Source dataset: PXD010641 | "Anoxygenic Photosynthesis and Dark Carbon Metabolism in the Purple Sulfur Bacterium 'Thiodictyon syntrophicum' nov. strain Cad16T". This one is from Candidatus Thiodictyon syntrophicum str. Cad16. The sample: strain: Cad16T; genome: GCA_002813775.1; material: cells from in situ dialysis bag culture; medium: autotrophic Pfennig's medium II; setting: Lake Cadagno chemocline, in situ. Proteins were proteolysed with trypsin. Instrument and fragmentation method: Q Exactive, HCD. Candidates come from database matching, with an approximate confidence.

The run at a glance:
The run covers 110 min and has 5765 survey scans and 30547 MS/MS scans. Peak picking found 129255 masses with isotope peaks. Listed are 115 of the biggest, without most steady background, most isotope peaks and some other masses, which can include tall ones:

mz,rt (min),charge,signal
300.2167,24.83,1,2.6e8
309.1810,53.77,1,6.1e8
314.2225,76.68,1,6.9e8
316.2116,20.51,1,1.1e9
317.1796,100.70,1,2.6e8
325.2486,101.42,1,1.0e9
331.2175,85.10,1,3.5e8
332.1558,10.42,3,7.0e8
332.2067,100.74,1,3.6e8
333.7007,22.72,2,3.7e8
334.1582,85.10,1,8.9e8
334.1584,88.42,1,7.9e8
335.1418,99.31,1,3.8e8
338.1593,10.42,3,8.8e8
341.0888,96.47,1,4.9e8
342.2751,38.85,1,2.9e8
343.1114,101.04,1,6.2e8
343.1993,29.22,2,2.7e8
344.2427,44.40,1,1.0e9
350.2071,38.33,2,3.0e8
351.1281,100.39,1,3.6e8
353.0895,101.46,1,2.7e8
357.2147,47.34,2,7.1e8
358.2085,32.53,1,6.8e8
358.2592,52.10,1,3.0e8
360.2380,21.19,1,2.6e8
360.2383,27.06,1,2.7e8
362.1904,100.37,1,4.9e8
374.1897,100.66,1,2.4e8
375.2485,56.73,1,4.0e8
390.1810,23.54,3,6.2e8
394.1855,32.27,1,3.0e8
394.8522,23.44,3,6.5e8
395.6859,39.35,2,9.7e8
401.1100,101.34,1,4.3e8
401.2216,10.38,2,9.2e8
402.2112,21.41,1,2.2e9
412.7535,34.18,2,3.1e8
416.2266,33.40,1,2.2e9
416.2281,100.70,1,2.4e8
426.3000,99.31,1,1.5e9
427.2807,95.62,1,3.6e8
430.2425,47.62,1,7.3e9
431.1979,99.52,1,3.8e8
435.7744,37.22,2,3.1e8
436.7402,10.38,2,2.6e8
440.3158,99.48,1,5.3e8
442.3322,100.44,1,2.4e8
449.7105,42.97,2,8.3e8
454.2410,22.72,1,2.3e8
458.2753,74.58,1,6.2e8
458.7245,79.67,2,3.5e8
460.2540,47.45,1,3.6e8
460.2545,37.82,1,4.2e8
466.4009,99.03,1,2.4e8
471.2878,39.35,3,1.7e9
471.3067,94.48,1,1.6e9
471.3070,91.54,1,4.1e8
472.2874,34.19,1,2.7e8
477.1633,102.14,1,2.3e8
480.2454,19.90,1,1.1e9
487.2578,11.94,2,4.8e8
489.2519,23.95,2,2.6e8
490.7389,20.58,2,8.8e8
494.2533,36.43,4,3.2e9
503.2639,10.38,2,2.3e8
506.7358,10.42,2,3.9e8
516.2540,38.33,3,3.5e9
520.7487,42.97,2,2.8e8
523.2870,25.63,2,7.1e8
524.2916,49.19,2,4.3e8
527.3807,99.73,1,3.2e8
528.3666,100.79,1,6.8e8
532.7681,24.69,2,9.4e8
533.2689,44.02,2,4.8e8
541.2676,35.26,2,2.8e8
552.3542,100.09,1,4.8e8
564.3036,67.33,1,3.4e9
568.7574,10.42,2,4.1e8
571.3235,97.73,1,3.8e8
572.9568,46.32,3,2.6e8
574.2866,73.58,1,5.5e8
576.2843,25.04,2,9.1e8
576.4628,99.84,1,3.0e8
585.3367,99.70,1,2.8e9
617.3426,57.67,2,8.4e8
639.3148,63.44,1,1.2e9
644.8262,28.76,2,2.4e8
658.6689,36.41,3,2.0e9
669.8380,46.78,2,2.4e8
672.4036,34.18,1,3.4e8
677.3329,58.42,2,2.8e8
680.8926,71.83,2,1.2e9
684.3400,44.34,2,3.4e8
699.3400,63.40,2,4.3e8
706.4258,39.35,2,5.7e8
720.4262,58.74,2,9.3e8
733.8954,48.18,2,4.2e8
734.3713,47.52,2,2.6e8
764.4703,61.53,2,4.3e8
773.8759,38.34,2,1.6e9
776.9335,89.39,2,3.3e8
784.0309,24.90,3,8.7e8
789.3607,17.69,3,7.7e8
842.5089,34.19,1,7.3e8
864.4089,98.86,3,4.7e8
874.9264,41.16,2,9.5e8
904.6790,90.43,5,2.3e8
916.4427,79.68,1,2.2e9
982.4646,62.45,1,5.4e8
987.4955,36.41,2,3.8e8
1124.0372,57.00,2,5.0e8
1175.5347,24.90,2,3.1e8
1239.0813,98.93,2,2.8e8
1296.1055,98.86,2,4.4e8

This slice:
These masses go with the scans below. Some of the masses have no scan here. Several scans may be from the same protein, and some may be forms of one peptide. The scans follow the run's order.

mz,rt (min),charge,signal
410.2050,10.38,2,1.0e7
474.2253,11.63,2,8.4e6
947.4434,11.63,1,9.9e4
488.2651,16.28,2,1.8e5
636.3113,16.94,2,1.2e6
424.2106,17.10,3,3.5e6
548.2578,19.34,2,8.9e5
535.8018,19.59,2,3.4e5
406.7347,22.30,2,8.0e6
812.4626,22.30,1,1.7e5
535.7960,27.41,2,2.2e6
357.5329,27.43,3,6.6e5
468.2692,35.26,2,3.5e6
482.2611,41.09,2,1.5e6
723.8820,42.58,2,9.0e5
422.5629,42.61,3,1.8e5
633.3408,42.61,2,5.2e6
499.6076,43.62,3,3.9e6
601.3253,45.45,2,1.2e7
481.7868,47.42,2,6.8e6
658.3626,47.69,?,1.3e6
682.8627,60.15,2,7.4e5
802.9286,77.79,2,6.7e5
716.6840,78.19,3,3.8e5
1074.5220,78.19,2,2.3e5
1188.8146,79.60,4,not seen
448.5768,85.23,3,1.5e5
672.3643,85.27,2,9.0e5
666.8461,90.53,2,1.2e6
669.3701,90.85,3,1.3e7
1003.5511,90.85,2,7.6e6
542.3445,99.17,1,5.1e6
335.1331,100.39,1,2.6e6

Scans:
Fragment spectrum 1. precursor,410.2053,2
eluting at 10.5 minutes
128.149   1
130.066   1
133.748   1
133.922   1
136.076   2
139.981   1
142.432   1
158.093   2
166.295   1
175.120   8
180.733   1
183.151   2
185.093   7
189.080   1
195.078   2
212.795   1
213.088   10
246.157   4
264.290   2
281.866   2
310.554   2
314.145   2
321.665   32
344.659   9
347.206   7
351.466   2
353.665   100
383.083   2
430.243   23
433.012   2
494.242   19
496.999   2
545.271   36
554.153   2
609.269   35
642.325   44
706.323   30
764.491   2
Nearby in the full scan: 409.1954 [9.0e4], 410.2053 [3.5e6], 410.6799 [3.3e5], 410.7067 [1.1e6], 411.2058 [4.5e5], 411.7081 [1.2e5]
Fragment matches:
175.120,y1 +R
246.157,y2 +A
347.206,y3 +T
494.242,y4 +M[Oxidation]
609.269,y5 +D
706.323,y6 +P
353.665,y6^2+
158.093,y1-NH3
430.243,y4-CH4SO
545.271,y5-CH4SO
642.325,y6-CH4SO
321.665,y6-CH4SO^2+
344.659,y6-H2O^2+
183.151,a2
185.093,int. PD-CO
213.088,int. PD
Interpretation: IPDM[Oxidation]TAR (99%)
Source protein: peptidylprolyl isomerase (THSYN_28850, A0A2K8UG46, Candidatus Thiodictyon)

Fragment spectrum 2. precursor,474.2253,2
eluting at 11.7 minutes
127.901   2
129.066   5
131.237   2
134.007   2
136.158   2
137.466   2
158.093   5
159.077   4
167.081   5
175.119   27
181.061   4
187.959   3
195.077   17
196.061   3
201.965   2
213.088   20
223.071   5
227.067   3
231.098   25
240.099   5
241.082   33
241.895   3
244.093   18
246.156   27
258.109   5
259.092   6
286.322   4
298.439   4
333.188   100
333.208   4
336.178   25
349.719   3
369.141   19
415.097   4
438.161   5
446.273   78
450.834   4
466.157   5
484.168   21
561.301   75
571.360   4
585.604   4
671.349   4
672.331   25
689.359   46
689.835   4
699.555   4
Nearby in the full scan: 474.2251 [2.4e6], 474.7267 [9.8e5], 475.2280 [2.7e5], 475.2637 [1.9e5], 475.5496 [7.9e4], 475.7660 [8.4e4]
Fragment matches:
175.119,y1 +R
246.156,y2 +A
333.188,y3 +S
446.273,y4 +L
561.301,y5 +D
689.359,y6 +Q
259.092,b2 +EE
158.093,y1-NH3
671.349,y6-H2O
672.331,y6-NH3
336.178,y6-H2O^2+
241.082,b2-H2O
369.141,b3-H2O
484.168,b4-H2O
231.098,a2
159.077,int. SA
240.099,int. EQ-H2O
244.093,int. QD
258.109,int. EQ
Interpretation: EEQDLSAR (99%)
Source protein: peptidylprolyl isomerase (THSYN_28850, A0A2K8UG46, Candidatus Thiodictyon)

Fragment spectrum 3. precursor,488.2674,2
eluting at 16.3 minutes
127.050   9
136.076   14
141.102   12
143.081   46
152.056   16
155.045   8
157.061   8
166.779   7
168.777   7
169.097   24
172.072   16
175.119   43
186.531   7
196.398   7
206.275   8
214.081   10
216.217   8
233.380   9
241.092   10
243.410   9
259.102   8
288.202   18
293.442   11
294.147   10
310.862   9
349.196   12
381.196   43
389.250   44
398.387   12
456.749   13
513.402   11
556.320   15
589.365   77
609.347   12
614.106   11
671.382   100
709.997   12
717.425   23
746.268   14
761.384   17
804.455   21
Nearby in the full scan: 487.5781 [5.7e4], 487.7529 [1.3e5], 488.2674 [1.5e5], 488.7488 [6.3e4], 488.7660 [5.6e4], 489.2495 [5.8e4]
Fragment matches:
175.119,y1 +R
288.202,y2 +L
389.250,y3 +T
589.365,y5 +TV
717.425,y6 +Q
804.455,y7 +S
172.072,b2 +GN
259.102,b3 +S
155.045,b2-NH3
241.092,b3-H2O
Interpretation: GNSQTVTLR (99%)
Source protein: Tol-Pal system protein TolB (tolB, A0A2K8UBG7, Candidatus Thiodictyon)

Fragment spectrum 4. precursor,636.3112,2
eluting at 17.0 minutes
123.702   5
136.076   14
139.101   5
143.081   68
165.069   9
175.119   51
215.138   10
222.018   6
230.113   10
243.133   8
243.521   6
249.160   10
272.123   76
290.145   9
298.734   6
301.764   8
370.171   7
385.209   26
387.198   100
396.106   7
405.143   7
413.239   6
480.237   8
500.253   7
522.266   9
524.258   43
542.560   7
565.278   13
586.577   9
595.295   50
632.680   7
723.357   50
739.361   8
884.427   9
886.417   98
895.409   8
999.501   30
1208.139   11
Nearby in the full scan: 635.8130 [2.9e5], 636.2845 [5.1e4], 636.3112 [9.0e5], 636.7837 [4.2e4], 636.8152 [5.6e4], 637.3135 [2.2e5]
Fragment matches:
175.119,y1 +R
290.145,y2 +D
387.198,y3 +P
524.258,y4 +H
595.295,y5 +A
723.357,y6 +Q
886.417,y7 +Y
999.501,y8 +L
500.253,y8^2+
143.081,b2 +AA
272.123,b3 +E
385.209,b4 +L
884.427,b8
370.171,y3-NH3
215.138,int. EL-CO
243.133,int. EL
136.076,immonium Y
Interpretation: AAELYQAHPDR as its M+1 isotope (90%)
Source protein: peptidylprolyl isomerase (THSYN_28850, A0A2K8UG46, Candidatus Thiodictyon)

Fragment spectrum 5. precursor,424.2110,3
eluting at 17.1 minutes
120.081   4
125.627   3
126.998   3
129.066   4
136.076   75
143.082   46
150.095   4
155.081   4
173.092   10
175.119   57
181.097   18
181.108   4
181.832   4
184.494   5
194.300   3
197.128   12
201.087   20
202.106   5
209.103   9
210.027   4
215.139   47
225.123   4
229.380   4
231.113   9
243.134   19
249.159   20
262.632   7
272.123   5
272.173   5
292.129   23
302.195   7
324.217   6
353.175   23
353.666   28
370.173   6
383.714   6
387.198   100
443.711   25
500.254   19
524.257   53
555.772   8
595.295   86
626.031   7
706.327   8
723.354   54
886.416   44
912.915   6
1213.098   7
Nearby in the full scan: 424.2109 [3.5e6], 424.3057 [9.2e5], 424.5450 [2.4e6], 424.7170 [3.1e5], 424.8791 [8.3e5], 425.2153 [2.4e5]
Fragment matches:
175.119,y1 +R
387.198,y3 +PD
524.257,y4 +H
262.632,y4^2+
595.295,y5 +A
723.354,y6 +Q
886.416,y7 +Y
443.711,y7^2+
500.254,y8^2+ +L
143.082,b2 +AA
272.123,b3 +E
370.173,y3-NH3
706.327,y6-NH3
353.175,y6-H2O^2+
353.666,y6-NH3^2+
555.772,y9-H2O^2+
173.092,int. AE-CO
181.108,int. AH-CO
201.087,int. AE
209.103,int. AH
215.139,int. EL-CO
225.123,int. EL-H2O
243.134,int. EL
292.129,int. YQ
136.076,immonium Y
Interpretation: AAELYQAHPDR (99%)
Source protein: peptidylprolyl isomerase (THSYN_28850, A0A2K8UG46, Candidatus Thiodictyon)

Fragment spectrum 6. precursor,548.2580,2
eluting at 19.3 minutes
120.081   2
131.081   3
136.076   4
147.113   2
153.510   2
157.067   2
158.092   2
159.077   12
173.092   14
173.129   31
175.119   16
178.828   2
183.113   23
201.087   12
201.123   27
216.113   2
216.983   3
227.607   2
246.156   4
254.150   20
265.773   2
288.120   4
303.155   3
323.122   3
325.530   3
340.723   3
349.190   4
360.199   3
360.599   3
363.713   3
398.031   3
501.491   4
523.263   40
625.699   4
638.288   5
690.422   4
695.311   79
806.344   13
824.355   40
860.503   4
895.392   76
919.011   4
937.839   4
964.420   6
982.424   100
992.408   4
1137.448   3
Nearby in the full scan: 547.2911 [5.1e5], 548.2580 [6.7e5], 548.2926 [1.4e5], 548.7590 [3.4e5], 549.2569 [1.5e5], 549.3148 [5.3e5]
Fragment matches:
175.119,y1 +R
246.156,y2 +A
360.199,y3 +N
523.263,y4 +Y
638.288,y5 +D
695.311,y6 +G
824.355,y7 +E
895.392,y8 +A
982.424,y9 +S
201.123,b2 +IS
158.092,y1-NH3
806.344,y7-H2O
964.420,y9-H2O
183.113,b2-H2O
254.150,b3-H2O
173.129,a2
131.081,int. SA-CO
159.077,int. SA
173.092,int. AE-CO
201.087,int. AE
288.120,int. SAE
136.076,immonium Y
Interpretation: ISAEGDYNAR (99%)
Source protein: Tol-Pal system protein TolB (tolB, A0A2K8UBG7, Candidatus Thiodictyon)

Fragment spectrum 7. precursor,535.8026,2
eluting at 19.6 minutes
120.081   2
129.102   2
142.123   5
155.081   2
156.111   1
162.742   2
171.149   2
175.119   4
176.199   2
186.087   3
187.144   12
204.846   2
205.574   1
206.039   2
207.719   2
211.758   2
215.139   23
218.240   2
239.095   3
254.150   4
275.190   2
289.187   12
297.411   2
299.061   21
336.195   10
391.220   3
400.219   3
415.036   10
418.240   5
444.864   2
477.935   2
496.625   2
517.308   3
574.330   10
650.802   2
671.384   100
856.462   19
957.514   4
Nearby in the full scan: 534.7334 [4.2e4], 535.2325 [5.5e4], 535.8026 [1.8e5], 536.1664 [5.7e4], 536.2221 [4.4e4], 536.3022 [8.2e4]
Fragment matches:
175.119,y1 +R
418.240,y4 +AAT
517.308,y5 +V
574.330,y6 +G
671.384,y7 +P
336.195,y7^2+
856.462,y9 +GQ
957.514,y10 +T
215.139,b2 +LT
400.219,b4 +GQ
391.220,y8-H2O^2+
254.150,b3-H2O
187.144,a2
155.081,int. PG
186.087,int. GQ
Interpretation: LTGQPGVAATR (99%)
Source protein: Tol-Pal system protein TolB (tolB, A0A2K8UBG7, Candidatus Thiodictyon)

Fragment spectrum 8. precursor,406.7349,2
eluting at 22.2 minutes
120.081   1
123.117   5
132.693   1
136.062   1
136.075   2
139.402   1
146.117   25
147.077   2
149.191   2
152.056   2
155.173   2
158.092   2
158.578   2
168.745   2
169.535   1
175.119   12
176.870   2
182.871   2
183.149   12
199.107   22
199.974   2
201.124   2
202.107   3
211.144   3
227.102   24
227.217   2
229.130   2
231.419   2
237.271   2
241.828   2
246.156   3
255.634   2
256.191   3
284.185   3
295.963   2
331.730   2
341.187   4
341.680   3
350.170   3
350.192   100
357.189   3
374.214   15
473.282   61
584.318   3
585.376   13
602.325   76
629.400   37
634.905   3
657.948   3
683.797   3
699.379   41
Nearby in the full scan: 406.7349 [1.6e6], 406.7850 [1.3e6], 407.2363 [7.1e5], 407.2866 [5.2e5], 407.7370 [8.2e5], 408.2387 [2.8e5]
Fragment matches:
175.119,y1 +R
246.156,y2 +A
374.214,y3 +Q
473.282,y4 +V
602.325,y5 +E
699.379,y6 +P
350.192,y6^2+
211.144,b2 +LP
158.092,y1-NH3
229.130,y2-NH3
357.189,y3-NH3
584.318,y5-H2O
341.187,y6-H2O^2+
341.680,y6-NH3^2+
183.149,a2
199.107,int. PE-CO
227.102,int. PE
Interpretation: LPEVQAR (99%)
Source protein: peptidylprolyl isomerase (THSYN_28850, A0A2K8UG46, Candidatus Thiodictyon)

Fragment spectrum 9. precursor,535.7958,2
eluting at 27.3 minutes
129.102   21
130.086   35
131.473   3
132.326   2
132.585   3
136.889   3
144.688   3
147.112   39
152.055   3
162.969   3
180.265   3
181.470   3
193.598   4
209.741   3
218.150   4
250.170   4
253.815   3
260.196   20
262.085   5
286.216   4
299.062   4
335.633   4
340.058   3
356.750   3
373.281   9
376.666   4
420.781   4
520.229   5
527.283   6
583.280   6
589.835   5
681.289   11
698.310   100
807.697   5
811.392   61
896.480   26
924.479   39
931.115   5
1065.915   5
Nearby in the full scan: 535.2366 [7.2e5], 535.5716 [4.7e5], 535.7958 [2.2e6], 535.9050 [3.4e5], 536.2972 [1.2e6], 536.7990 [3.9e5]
Fragment matches:
147.112,y1 +K
260.196,y2 +L
373.281,y3 +L
583.280,b5
698.310,b6 +D
811.392,b7 +L
924.479,b8 +L
129.102,y1-H2O
130.086,y1-NH3
681.289,b6-NH3
896.480,a8
527.283,parent-NH3^2+
Interpretation: RPEAEDLLK (99%)
Source protein: peptidylprolyl isomerase (THSYN_28850, A0A2K8UG46, Candidatus Thiodictyon)

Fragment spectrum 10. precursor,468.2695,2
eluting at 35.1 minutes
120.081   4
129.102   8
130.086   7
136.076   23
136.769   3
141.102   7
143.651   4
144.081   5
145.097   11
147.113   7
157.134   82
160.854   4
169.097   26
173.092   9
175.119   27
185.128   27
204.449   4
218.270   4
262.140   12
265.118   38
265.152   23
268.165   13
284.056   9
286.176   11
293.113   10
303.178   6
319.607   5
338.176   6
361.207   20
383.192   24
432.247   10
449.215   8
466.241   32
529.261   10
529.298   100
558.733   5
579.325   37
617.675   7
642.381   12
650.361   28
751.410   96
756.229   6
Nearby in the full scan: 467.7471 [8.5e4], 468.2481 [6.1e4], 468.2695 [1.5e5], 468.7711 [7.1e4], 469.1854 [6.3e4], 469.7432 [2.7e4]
Fragment matches:
175.119,y1 +R
303.178,y2 +Q
466.241,y3 +Y
579.325,y4 +L
650.361,y5 +A
751.410,y6 +T
185.128,b2 +AI
286.176,b3 +T
449.215,y3-NH3
268.165,b3-H2O
157.134,a2
145.097,int. TA-CO
173.092,int. TA
136.076,immonium Y
Interpretation: AITALYQR (99%)
Source protein: peptidylprolyl isomerase (THSYN_28850, A0A2K8UG46, Candidatus Thiodictyon)
Probable second peptide in the scan: EYIPAVDK, 2+, precursor 467.75. Ions: y1 147.113, y2 262.140, b2 293.113, y3 361.207, y4 432.247, y5 529.298, y6 642.381

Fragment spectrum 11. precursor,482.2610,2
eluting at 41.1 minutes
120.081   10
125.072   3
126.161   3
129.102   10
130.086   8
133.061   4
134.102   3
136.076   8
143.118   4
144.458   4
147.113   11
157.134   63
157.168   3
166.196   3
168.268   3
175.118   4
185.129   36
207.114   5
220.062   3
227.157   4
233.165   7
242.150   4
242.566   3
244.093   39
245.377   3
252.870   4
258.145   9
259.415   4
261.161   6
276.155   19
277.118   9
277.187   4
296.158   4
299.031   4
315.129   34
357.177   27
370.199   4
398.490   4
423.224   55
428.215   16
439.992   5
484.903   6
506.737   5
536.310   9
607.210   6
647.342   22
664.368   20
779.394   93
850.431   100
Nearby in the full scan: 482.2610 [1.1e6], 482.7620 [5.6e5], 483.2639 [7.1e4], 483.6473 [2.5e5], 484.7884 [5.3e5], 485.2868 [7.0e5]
Fragment matches:
147.113,y1 +K
276.155,y2 +E
423.224,y3 +F
536.310,y4 +I
664.368,y5 +Q
779.394,y6 +D
850.431,y7 +A
185.129,b2 +IA
428.215,b4 +DQ
129.102,y1-H2O
130.086,y1-NH3
258.145,y2-H2O
647.342,y5-NH3
157.134,a2
233.165,int. IF-CO
242.150,int. QI
244.093,int. DQ
261.161,int. IF
277.118,int. FE
315.129,int. ADQ
357.177,int. DQI
120.081,immonium F
Interpretation: IADQIFEK (99%)
Source protein: Tol-Pal system protein TolB (tolB, A0A2K8UBG7, Candidatus Thiodictyon)

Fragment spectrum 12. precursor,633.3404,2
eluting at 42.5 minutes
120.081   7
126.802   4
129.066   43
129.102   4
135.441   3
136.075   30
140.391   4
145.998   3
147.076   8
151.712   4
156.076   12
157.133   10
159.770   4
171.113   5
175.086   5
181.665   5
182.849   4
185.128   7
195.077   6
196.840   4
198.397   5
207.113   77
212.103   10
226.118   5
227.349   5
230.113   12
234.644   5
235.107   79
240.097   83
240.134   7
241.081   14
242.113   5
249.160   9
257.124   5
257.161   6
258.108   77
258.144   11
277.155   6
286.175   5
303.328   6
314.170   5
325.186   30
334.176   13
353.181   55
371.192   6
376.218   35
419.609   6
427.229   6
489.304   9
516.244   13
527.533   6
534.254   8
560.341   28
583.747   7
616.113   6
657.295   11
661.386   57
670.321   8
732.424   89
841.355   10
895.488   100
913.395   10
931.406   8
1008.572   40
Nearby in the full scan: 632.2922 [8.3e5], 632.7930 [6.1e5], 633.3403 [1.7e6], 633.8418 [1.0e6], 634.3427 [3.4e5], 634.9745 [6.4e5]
Fragment matches:
376.218,y3 +TQK
489.304,y4 +L
560.341,y5 +A
661.386,y6 +T
732.424,y7 +A
895.488,y8 +Y
1008.572,y9 +I
258.108,b2 +EQ
371.192,b3 +I
534.254,b4 +Y
129.102,y1-H2O
257.161,y2-H2O
258.144,y2-NH3
240.097,b2-H2O
241.081,b2-NH3
353.181,b3-H2O
516.244,b4-H2O
230.113,a2
157.133,int. AL-CO
185.128,int. AL
207.113,int. YA-CO
235.107,int. YA
249.160,int. IY-CO
277.155,int. IY
286.175,int. TAL
136.075,immonium Y
Interpretation: EQIYATALTQK (99%)
Source protein: peptidylprolyl isomerase (THSYN_28850, A0A2K8UG46, Candidatus Thiodictyon)

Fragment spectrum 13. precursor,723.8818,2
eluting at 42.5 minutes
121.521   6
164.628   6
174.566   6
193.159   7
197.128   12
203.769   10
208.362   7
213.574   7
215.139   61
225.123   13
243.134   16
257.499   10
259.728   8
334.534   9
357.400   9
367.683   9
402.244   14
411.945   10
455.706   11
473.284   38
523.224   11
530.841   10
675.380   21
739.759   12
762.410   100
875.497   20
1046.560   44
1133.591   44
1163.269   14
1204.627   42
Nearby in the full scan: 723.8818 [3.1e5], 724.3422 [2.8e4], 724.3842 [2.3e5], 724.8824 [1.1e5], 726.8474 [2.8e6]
Fragment matches:
402.244,y4
473.284,y5 +A
675.380,y7 +TT
762.410,y8 +S
875.497,y9 +L
1046.560,y11 +GN
1133.591,y12 +S
1204.627,y13 +A
243.134,b2 +EI
225.123,b2-H2O
215.139,a2
Interpretation: EIASGNLSTTAGGLR (99%)
Source protein: Tol-Pal system protein TolB (tolB, A0A2K8UBG7, Candidatus Thiodictyon)

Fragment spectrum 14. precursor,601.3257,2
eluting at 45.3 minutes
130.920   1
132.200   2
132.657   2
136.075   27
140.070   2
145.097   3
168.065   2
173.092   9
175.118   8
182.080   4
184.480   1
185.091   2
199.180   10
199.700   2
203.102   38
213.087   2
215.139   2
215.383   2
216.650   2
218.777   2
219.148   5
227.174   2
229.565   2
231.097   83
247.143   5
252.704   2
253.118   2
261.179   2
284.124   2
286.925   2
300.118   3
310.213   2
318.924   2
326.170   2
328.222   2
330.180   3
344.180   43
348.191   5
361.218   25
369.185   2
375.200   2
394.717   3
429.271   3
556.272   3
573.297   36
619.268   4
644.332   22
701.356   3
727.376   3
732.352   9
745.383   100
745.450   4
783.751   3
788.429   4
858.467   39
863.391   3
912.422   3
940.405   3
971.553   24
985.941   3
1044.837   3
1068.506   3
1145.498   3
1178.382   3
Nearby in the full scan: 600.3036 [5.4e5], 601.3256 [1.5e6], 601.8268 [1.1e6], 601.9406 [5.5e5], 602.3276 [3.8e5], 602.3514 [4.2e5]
Fragment matches:
175.118,y1 +R
361.218,y3 +SV
573.297,y5 +PD
644.332,y6 +A
745.383,y7 +T
858.467,y8 +I
971.553,y9 +L
231.097,b2 +TE
344.180,b3 +L
556.272,y5-NH3
727.376,y7-H2O
213.087,b2-H2O
326.170,b3-H2O
203.102,a2
145.097,int. TA-CO
173.092,int. TA
199.180,int. LI-CO
215.139,int. IT
227.174,int. LI
284.124,int. APD
300.118,int. PDS
310.213,int. LIT-H2O
328.222,int. LIT
Interpretation: TELITAPDSVR (99%)
Source protein: peptidylprolyl isomerase (THSYN_28850, A0A2K8UG46, Candidatus Thiodictyon)
Probable second peptide in the scan: RPDGTSYYMLDEEAR, 3+, precursor 601.61. Ions: b3 369.185, y3 375.200, y5 619.268, y6 732.352, y7 863.391

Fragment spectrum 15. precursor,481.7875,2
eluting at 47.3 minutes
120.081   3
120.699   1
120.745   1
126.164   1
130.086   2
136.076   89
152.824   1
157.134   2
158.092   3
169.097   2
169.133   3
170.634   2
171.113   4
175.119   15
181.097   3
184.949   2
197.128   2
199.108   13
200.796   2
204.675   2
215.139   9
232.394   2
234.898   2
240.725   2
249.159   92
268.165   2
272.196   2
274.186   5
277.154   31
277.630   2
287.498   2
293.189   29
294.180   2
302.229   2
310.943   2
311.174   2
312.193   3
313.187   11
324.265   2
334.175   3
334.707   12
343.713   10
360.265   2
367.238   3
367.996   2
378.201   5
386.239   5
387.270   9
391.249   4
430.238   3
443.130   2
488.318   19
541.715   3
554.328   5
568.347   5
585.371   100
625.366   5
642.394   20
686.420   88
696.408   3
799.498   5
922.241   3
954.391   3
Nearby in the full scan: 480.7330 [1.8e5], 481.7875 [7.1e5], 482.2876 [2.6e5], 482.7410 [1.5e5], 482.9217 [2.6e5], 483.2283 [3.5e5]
Fragment matches:
175.119,y1 +R
274.186,y2 +V
387.270,y3 +L
488.318,y4 +T
585.371,y5 +P
293.189,y5^2+
686.420,y6 +T
343.713,y6^2+
799.498,y7 +L
277.154,b2 +YL
378.201,b3 +T
158.092,y1-NH3
568.347,y5-NH3
334.707,y6-H2O^2+
391.249,y7-H2O^2+
249.159,a2
171.113,int. TP-CO
181.097,int. TP-H2O
197.128,int. LT-H2O
199.108,int. TP
215.139,int. LT
294.180,int. LTP-H2O
312.193,int. LTP
136.076,immonium Y
Interpretation: YLTPTLVR (99%)
Source protein: peptidylprolyl isomerase (THSYN_28850, A0A2K8UG46, Candidatus Thiodictyon)

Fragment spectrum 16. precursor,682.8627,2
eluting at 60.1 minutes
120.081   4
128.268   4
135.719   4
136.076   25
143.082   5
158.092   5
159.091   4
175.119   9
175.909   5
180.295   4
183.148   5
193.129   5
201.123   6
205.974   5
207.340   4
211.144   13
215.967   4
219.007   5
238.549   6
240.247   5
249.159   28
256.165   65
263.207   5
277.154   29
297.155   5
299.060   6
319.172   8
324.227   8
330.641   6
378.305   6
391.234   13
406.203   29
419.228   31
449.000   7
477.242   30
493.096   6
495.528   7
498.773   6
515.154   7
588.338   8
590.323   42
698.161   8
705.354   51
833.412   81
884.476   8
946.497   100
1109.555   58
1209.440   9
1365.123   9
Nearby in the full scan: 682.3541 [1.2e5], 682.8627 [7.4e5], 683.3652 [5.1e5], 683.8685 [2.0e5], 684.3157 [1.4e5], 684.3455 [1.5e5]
Fragment matches:
175.119,y1 +R
319.172,y3 +GS
406.203,y4 +S
477.242,y5 +A
590.323,y6 +L
705.354,y7 +D
833.412,y8 +Q
946.497,y9 +L
1109.555,y10 +Y
143.082,b2 +AA
256.165,b3 +I
419.228,b4 +Y
158.092,y1-NH3
391.234,a4
249.159,int. IY-CO
277.154,int. IY
136.076,immonium Y
Interpretation: AAIYLQDLASGSR (99%)
Source protein: Tol-Pal system protein TolB (tolB, A0A2K8UBG7, Candidatus Thiodictyon)

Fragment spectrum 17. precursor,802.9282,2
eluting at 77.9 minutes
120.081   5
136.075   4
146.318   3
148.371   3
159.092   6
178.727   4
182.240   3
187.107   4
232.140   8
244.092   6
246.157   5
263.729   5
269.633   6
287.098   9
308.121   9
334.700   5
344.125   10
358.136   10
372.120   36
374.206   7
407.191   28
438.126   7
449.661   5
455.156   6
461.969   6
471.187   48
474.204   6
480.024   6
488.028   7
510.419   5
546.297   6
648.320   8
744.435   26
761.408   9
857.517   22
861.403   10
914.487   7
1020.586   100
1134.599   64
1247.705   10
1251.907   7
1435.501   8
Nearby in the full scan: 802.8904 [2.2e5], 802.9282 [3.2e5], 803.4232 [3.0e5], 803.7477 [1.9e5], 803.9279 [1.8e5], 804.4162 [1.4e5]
Fragment matches:
744.435,y6
857.517,y7 +I
1020.586,y8 +Y
1247.705,y10 +NI
287.098,b3 +DGN
358.136,b4 +A
861.403,b8
455.156,b5-NH3
136.075,immonium Y
Interpretation: DGNANIYILNLQTR (90%)
Source protein: Tol-Pal system protein TolB (tolB, A0A2K8UBG7, Candidatus Thiodictyon)

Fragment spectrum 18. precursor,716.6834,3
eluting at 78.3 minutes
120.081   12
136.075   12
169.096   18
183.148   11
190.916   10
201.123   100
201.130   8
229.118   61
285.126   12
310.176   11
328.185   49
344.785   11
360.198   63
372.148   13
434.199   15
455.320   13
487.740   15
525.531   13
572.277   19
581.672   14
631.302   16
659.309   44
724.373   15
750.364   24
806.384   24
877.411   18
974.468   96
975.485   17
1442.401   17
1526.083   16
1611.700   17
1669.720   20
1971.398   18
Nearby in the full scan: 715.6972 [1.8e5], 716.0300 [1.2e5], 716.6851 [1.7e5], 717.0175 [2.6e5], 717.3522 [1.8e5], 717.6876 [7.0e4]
Fragment matches:
360.198,y3 +GQR
572.277,y5 +PD
659.309,y6 +S
806.384,y7 +F
877.411,y8 +A
974.468,y9 +P
487.740,y9^2+
750.364,y15^2+
229.118,b2 +DL
328.185,b3 +V
310.176,b3-H2O
631.302,b6-H2O
201.123,a2
169.096,int. PA
120.081,immonium F
136.075,immonium Y
Interpretation: DLVASYPGINGSPAFSPDGQR (90%)
Source protein: Tol-Pal system protein TolB (tolB, A0A2K8UBG7, Candidatus Thiodictyon)

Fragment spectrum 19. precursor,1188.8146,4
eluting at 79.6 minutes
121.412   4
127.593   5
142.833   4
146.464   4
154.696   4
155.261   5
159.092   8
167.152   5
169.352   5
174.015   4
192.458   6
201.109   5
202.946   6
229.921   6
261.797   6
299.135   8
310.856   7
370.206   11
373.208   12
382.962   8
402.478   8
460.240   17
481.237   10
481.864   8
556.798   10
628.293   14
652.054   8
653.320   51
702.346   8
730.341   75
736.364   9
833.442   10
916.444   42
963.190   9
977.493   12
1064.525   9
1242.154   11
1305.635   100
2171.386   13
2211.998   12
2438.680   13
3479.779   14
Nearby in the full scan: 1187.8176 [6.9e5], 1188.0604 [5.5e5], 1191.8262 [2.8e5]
Fragment matches: no assignments
Interpretation: no confident match

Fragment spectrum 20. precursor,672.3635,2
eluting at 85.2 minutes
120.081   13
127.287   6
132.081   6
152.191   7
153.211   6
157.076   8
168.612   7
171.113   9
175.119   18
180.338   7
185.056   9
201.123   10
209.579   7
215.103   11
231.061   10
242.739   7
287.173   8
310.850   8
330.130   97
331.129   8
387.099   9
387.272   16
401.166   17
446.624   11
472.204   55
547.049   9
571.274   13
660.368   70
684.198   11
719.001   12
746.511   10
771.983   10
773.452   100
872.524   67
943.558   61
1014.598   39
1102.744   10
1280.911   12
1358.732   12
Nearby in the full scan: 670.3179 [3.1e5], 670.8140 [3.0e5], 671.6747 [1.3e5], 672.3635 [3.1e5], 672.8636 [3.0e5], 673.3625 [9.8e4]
Fragment matches:
175.119,y1 +R
387.272,y3 +LV
660.368,y6 +SAD
773.452,y7 +I
872.524,y8 +V
943.558,y9 +A
1014.598,y10 +A
231.061,b2 +DD
330.130,b3 +V
401.166,b4 +A
472.204,b5 +A
571.274,b6 +V
171.113,int. VA
201.123,int. IS
215.103,int. DV
Interpretation: DDVAAVISADLVR (99%)
Source protein: Tol-Pal system protein TolB (tolB, A0A2K8UBG7, Candidatus Thiodictyon)

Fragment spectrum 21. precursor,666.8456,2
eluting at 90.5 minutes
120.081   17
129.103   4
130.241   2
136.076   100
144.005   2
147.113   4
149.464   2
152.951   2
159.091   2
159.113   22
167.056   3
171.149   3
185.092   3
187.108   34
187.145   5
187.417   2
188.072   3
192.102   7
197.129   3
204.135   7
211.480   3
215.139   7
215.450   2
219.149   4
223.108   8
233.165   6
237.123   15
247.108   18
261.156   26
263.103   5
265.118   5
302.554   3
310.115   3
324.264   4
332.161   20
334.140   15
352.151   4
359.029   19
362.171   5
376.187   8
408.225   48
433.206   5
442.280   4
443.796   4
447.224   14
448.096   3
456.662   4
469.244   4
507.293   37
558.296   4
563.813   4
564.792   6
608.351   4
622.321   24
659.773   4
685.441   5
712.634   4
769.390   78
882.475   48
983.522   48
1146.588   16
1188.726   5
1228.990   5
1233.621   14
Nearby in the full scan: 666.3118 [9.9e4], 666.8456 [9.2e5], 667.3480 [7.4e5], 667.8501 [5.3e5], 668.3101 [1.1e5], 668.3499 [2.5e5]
Fragment matches:
147.113,y1 +K
204.135,y2 +G
261.156,y3 +G
408.225,y4 +F
507.293,y5 +V
622.321,y6 +D
769.390,y7 +F
882.475,y8 +L
983.522,y9 +T
1146.588,y10 +Y
1233.621,y11 +S
187.108,b2 +VS
129.103,y1-H2O
564.792,y10-H2O^2+
332.161,b3-H2O
433.206,b4-H2O
159.113,a2
187.145,int. TL-CO
197.129,int. TL-H2O
215.139,int. TL
237.123,int. YT-CO
247.108,int. YT-H2O
263.103,int. FD
265.118,int. YT
334.140,int. SYT-H2O
352.151,int. SYT
362.171,int. FDV
376.187,int. LFD
120.081,immonium F
136.076,immonium Y
Interpretation: VSYTLFDVFGGK (99%)
Source protein: Tol-Pal system protein TolB (tolB, A0A2K8UBG7, Candidatus Thiodictyon)

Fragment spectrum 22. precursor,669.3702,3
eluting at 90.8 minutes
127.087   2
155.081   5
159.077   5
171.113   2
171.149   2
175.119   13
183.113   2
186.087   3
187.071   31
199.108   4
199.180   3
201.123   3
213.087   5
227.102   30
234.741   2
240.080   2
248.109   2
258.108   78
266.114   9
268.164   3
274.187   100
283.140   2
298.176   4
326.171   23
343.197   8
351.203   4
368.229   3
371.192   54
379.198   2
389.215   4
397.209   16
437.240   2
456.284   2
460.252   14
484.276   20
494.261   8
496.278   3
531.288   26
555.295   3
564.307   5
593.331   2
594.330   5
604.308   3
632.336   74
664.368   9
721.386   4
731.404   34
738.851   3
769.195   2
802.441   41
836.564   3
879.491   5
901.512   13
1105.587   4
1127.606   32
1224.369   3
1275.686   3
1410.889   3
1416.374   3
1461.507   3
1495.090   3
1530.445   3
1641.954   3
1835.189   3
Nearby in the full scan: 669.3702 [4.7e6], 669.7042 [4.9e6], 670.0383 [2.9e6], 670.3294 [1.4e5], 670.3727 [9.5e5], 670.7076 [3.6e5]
Fragment matches:
175.119,y1 +R
274.187,y2 +V
389.215,y3 +D
460.252,y4 +A
531.288,y5 +A
632.336,y6 +T
731.404,y7 +V
802.441,y8 +A
901.512,y9 +V
1127.606,y11 +PE
564.307,y11^2+
187.071,b2 +DA
258.108,b3 +A
371.192,b4 +L
484.276,b5 +I
879.491,b9
1105.587,b11 +PE
1275.686,b13 +VA
594.330,b6-H2O
159.077,a2
343.197,a4
456.284,a5
127.087,int. GP-CO
155.081,int. GP
171.113,int. VA
183.113,int. VT-H2O
186.087,int. QG
199.108,int. PE-CO
201.123,int. VT
227.102,int. PE
268.164,int. GPL
283.140,int. QGP
326.171,int. PEV
397.209,int. PEVA
437.240,int. PLPE
496.278,int. PEVAV
Interpretation: DAALIQGPLPEVAVTAADVR (99%)
Source protein: peptidylprolyl isomerase (THSYN_28850, A0A2K8UG46, Candidatus Thiodictyon)

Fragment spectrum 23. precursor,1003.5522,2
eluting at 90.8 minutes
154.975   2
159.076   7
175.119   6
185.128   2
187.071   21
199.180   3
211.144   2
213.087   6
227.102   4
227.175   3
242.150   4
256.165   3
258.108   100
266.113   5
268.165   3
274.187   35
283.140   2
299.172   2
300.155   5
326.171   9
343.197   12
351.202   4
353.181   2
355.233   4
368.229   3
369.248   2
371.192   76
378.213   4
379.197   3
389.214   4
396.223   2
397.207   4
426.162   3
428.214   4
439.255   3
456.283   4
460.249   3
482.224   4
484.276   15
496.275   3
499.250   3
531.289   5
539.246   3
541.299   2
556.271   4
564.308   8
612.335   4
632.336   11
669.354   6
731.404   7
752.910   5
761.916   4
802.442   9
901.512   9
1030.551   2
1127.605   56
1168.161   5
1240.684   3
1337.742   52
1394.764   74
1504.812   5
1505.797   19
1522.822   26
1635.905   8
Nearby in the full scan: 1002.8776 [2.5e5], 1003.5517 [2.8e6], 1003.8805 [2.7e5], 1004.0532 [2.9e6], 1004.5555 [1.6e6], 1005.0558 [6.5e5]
The same neutral mass as scan 22, at another charge and at about the same time. Recurring here: that scan's y4, y5, y6, y7, y8, y9, y11 and y11^2+.
Fragment matches:
175.119,y1 +R
274.187,y2 +V
389.214,y3 +D
460.249,y4 +A
531.289,y5 +A
632.336,y6 +T
731.404,y7 +V
802.442,y8 +A
901.512,y9 +V
1030.551,y10 +E
1127.605,y11 +P
564.308,y11^2+
1240.684,y12 +L
1337.742,y13 +P
1394.764,y14 +G
1522.822,y15 +Q
761.916,y15^2+
1635.905,y16 +I
187.071,b2 +DA
258.108,b3 +A
371.192,b4 +L
484.276,b5 +I
612.335,b6 +Q
669.354,b7 +G
1504.812,y15-H2O
1505.797,y15-NH3
752.910,y15-H2O^2+
353.181,b4-H2O
159.076,a2
343.197,a4
456.283,a5
185.128,int. AL
199.180,int. LI-CO
211.144,int. PL
227.102,int. PE
227.175,int. LI
242.150,int. IQ
256.165,int. AAL
268.165,int. GPL
283.140,int. QGP
299.172,int. IQG
300.155,int. EVA
326.171,int. PEV
355.233,int. LIQ
369.248,int. AALI
396.223,int. IQGP
397.207,int. PEVA
439.255,int. LPEV
496.275,int. PEVAV
Interpretation: DAALIQGPLPEVAVTAADVR (99%)
Source protein: peptidylprolyl isomerase (THSYN_28850, A0A2K8UG46, Candidatus Thiodictyon)

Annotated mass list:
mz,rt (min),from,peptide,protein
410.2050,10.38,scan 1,IPDM[Oxidation]TAR,peptidylprolyl isomerase (A0A2K8UG46)
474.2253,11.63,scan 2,EEQDLSAR,peptidylprolyl isomerase (A0A2K8UG46)
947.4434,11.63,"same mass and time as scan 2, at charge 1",EEQDLSAR,peptidylprolyl isomerase (A0A2K8UG46)
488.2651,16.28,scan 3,GNSQTVTLR,tolB
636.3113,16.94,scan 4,AAELYQAHPDR as its M+1 isotope,peptidylprolyl isomerase (A0A2K8UG46)
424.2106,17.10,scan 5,AAELYQAHPDR,peptidylprolyl isomerase (A0A2K8UG46)
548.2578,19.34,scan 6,ISAEGDYNAR,tolB
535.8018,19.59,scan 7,LTGQPGVAATR,tolB
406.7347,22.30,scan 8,LPEVQAR,peptidylprolyl isomerase (A0A2K8UG46)
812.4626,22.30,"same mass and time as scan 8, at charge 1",LPEVQAR,peptidylprolyl isomerase (A0A2K8UG46)
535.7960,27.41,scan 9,RPEAEDLLK,peptidylprolyl isomerase (A0A2K8UG46)
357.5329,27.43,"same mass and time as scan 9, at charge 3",RPEAEDLLK,peptidylprolyl isomerase (A0A2K8UG46)
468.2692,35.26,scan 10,AITALYQR,peptidylprolyl isomerase (A0A2K8UG46)
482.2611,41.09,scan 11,IADQIFEK,tolB
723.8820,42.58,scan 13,EIASGNLSTTAGGLR,tolB
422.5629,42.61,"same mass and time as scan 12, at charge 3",EQIYATALTQK,peptidylprolyl isomerase (A0A2K8UG46)
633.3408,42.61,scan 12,EQIYATALTQK,peptidylprolyl isomerase (A0A2K8UG46)
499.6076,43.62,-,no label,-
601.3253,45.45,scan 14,TELITAPDSVR,peptidylprolyl isomerase (A0A2K8UG46)
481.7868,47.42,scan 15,YLTPTLVR,peptidylprolyl isomerase (A0A2K8UG46)
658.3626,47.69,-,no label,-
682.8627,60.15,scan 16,AAIYLQDLASGSR,tolB
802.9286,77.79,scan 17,DGNANIYILNLQTR,tolB
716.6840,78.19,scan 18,DLVASYPGINGSPAFSPDGQR,tolB
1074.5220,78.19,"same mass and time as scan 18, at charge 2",DLVASYPGINGSPAFSPDGQR,tolB
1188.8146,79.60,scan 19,no label,-
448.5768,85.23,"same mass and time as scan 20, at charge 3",DDVAAVISADLVR,tolB
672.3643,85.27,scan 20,DDVAAVISADLVR,tolB
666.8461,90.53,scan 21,VSYTLFDVFGGK,tolB
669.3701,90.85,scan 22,DAALIQGPLPEVAVTAADVR,peptidylprolyl isomerase (A0A2K8UG46)
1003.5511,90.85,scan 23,DAALIQGPLPEVAVTAADVR,peptidylprolyl isomerase (A0A2K8UG46)
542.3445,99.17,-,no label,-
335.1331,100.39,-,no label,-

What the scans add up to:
- Scans 1, 2, 4, 5, 8, 9, 10, 12, 14, 15, 22 and 23: 10 peptides of peptidylprolyl isomerase (THSYN_28850, A0A2K8UG46, Candidatus Thiodictyon). These scans cover residues 43-73, 86-93, 108-114, 120-164 and 182-190 of its 335 residues.
- Scans 3, 6, 7, 11, 13, 16, 17, 18, 20 and 21: 10 peptides of Tol-Pal system protein TolB (tolB, A0A2K8UBG7, Candidatus Thiodictyon). These scans cover residues 60-72, 121-147, 153-171, 181-189, 230-263, 271-284 and 333-342 of its 437 residues.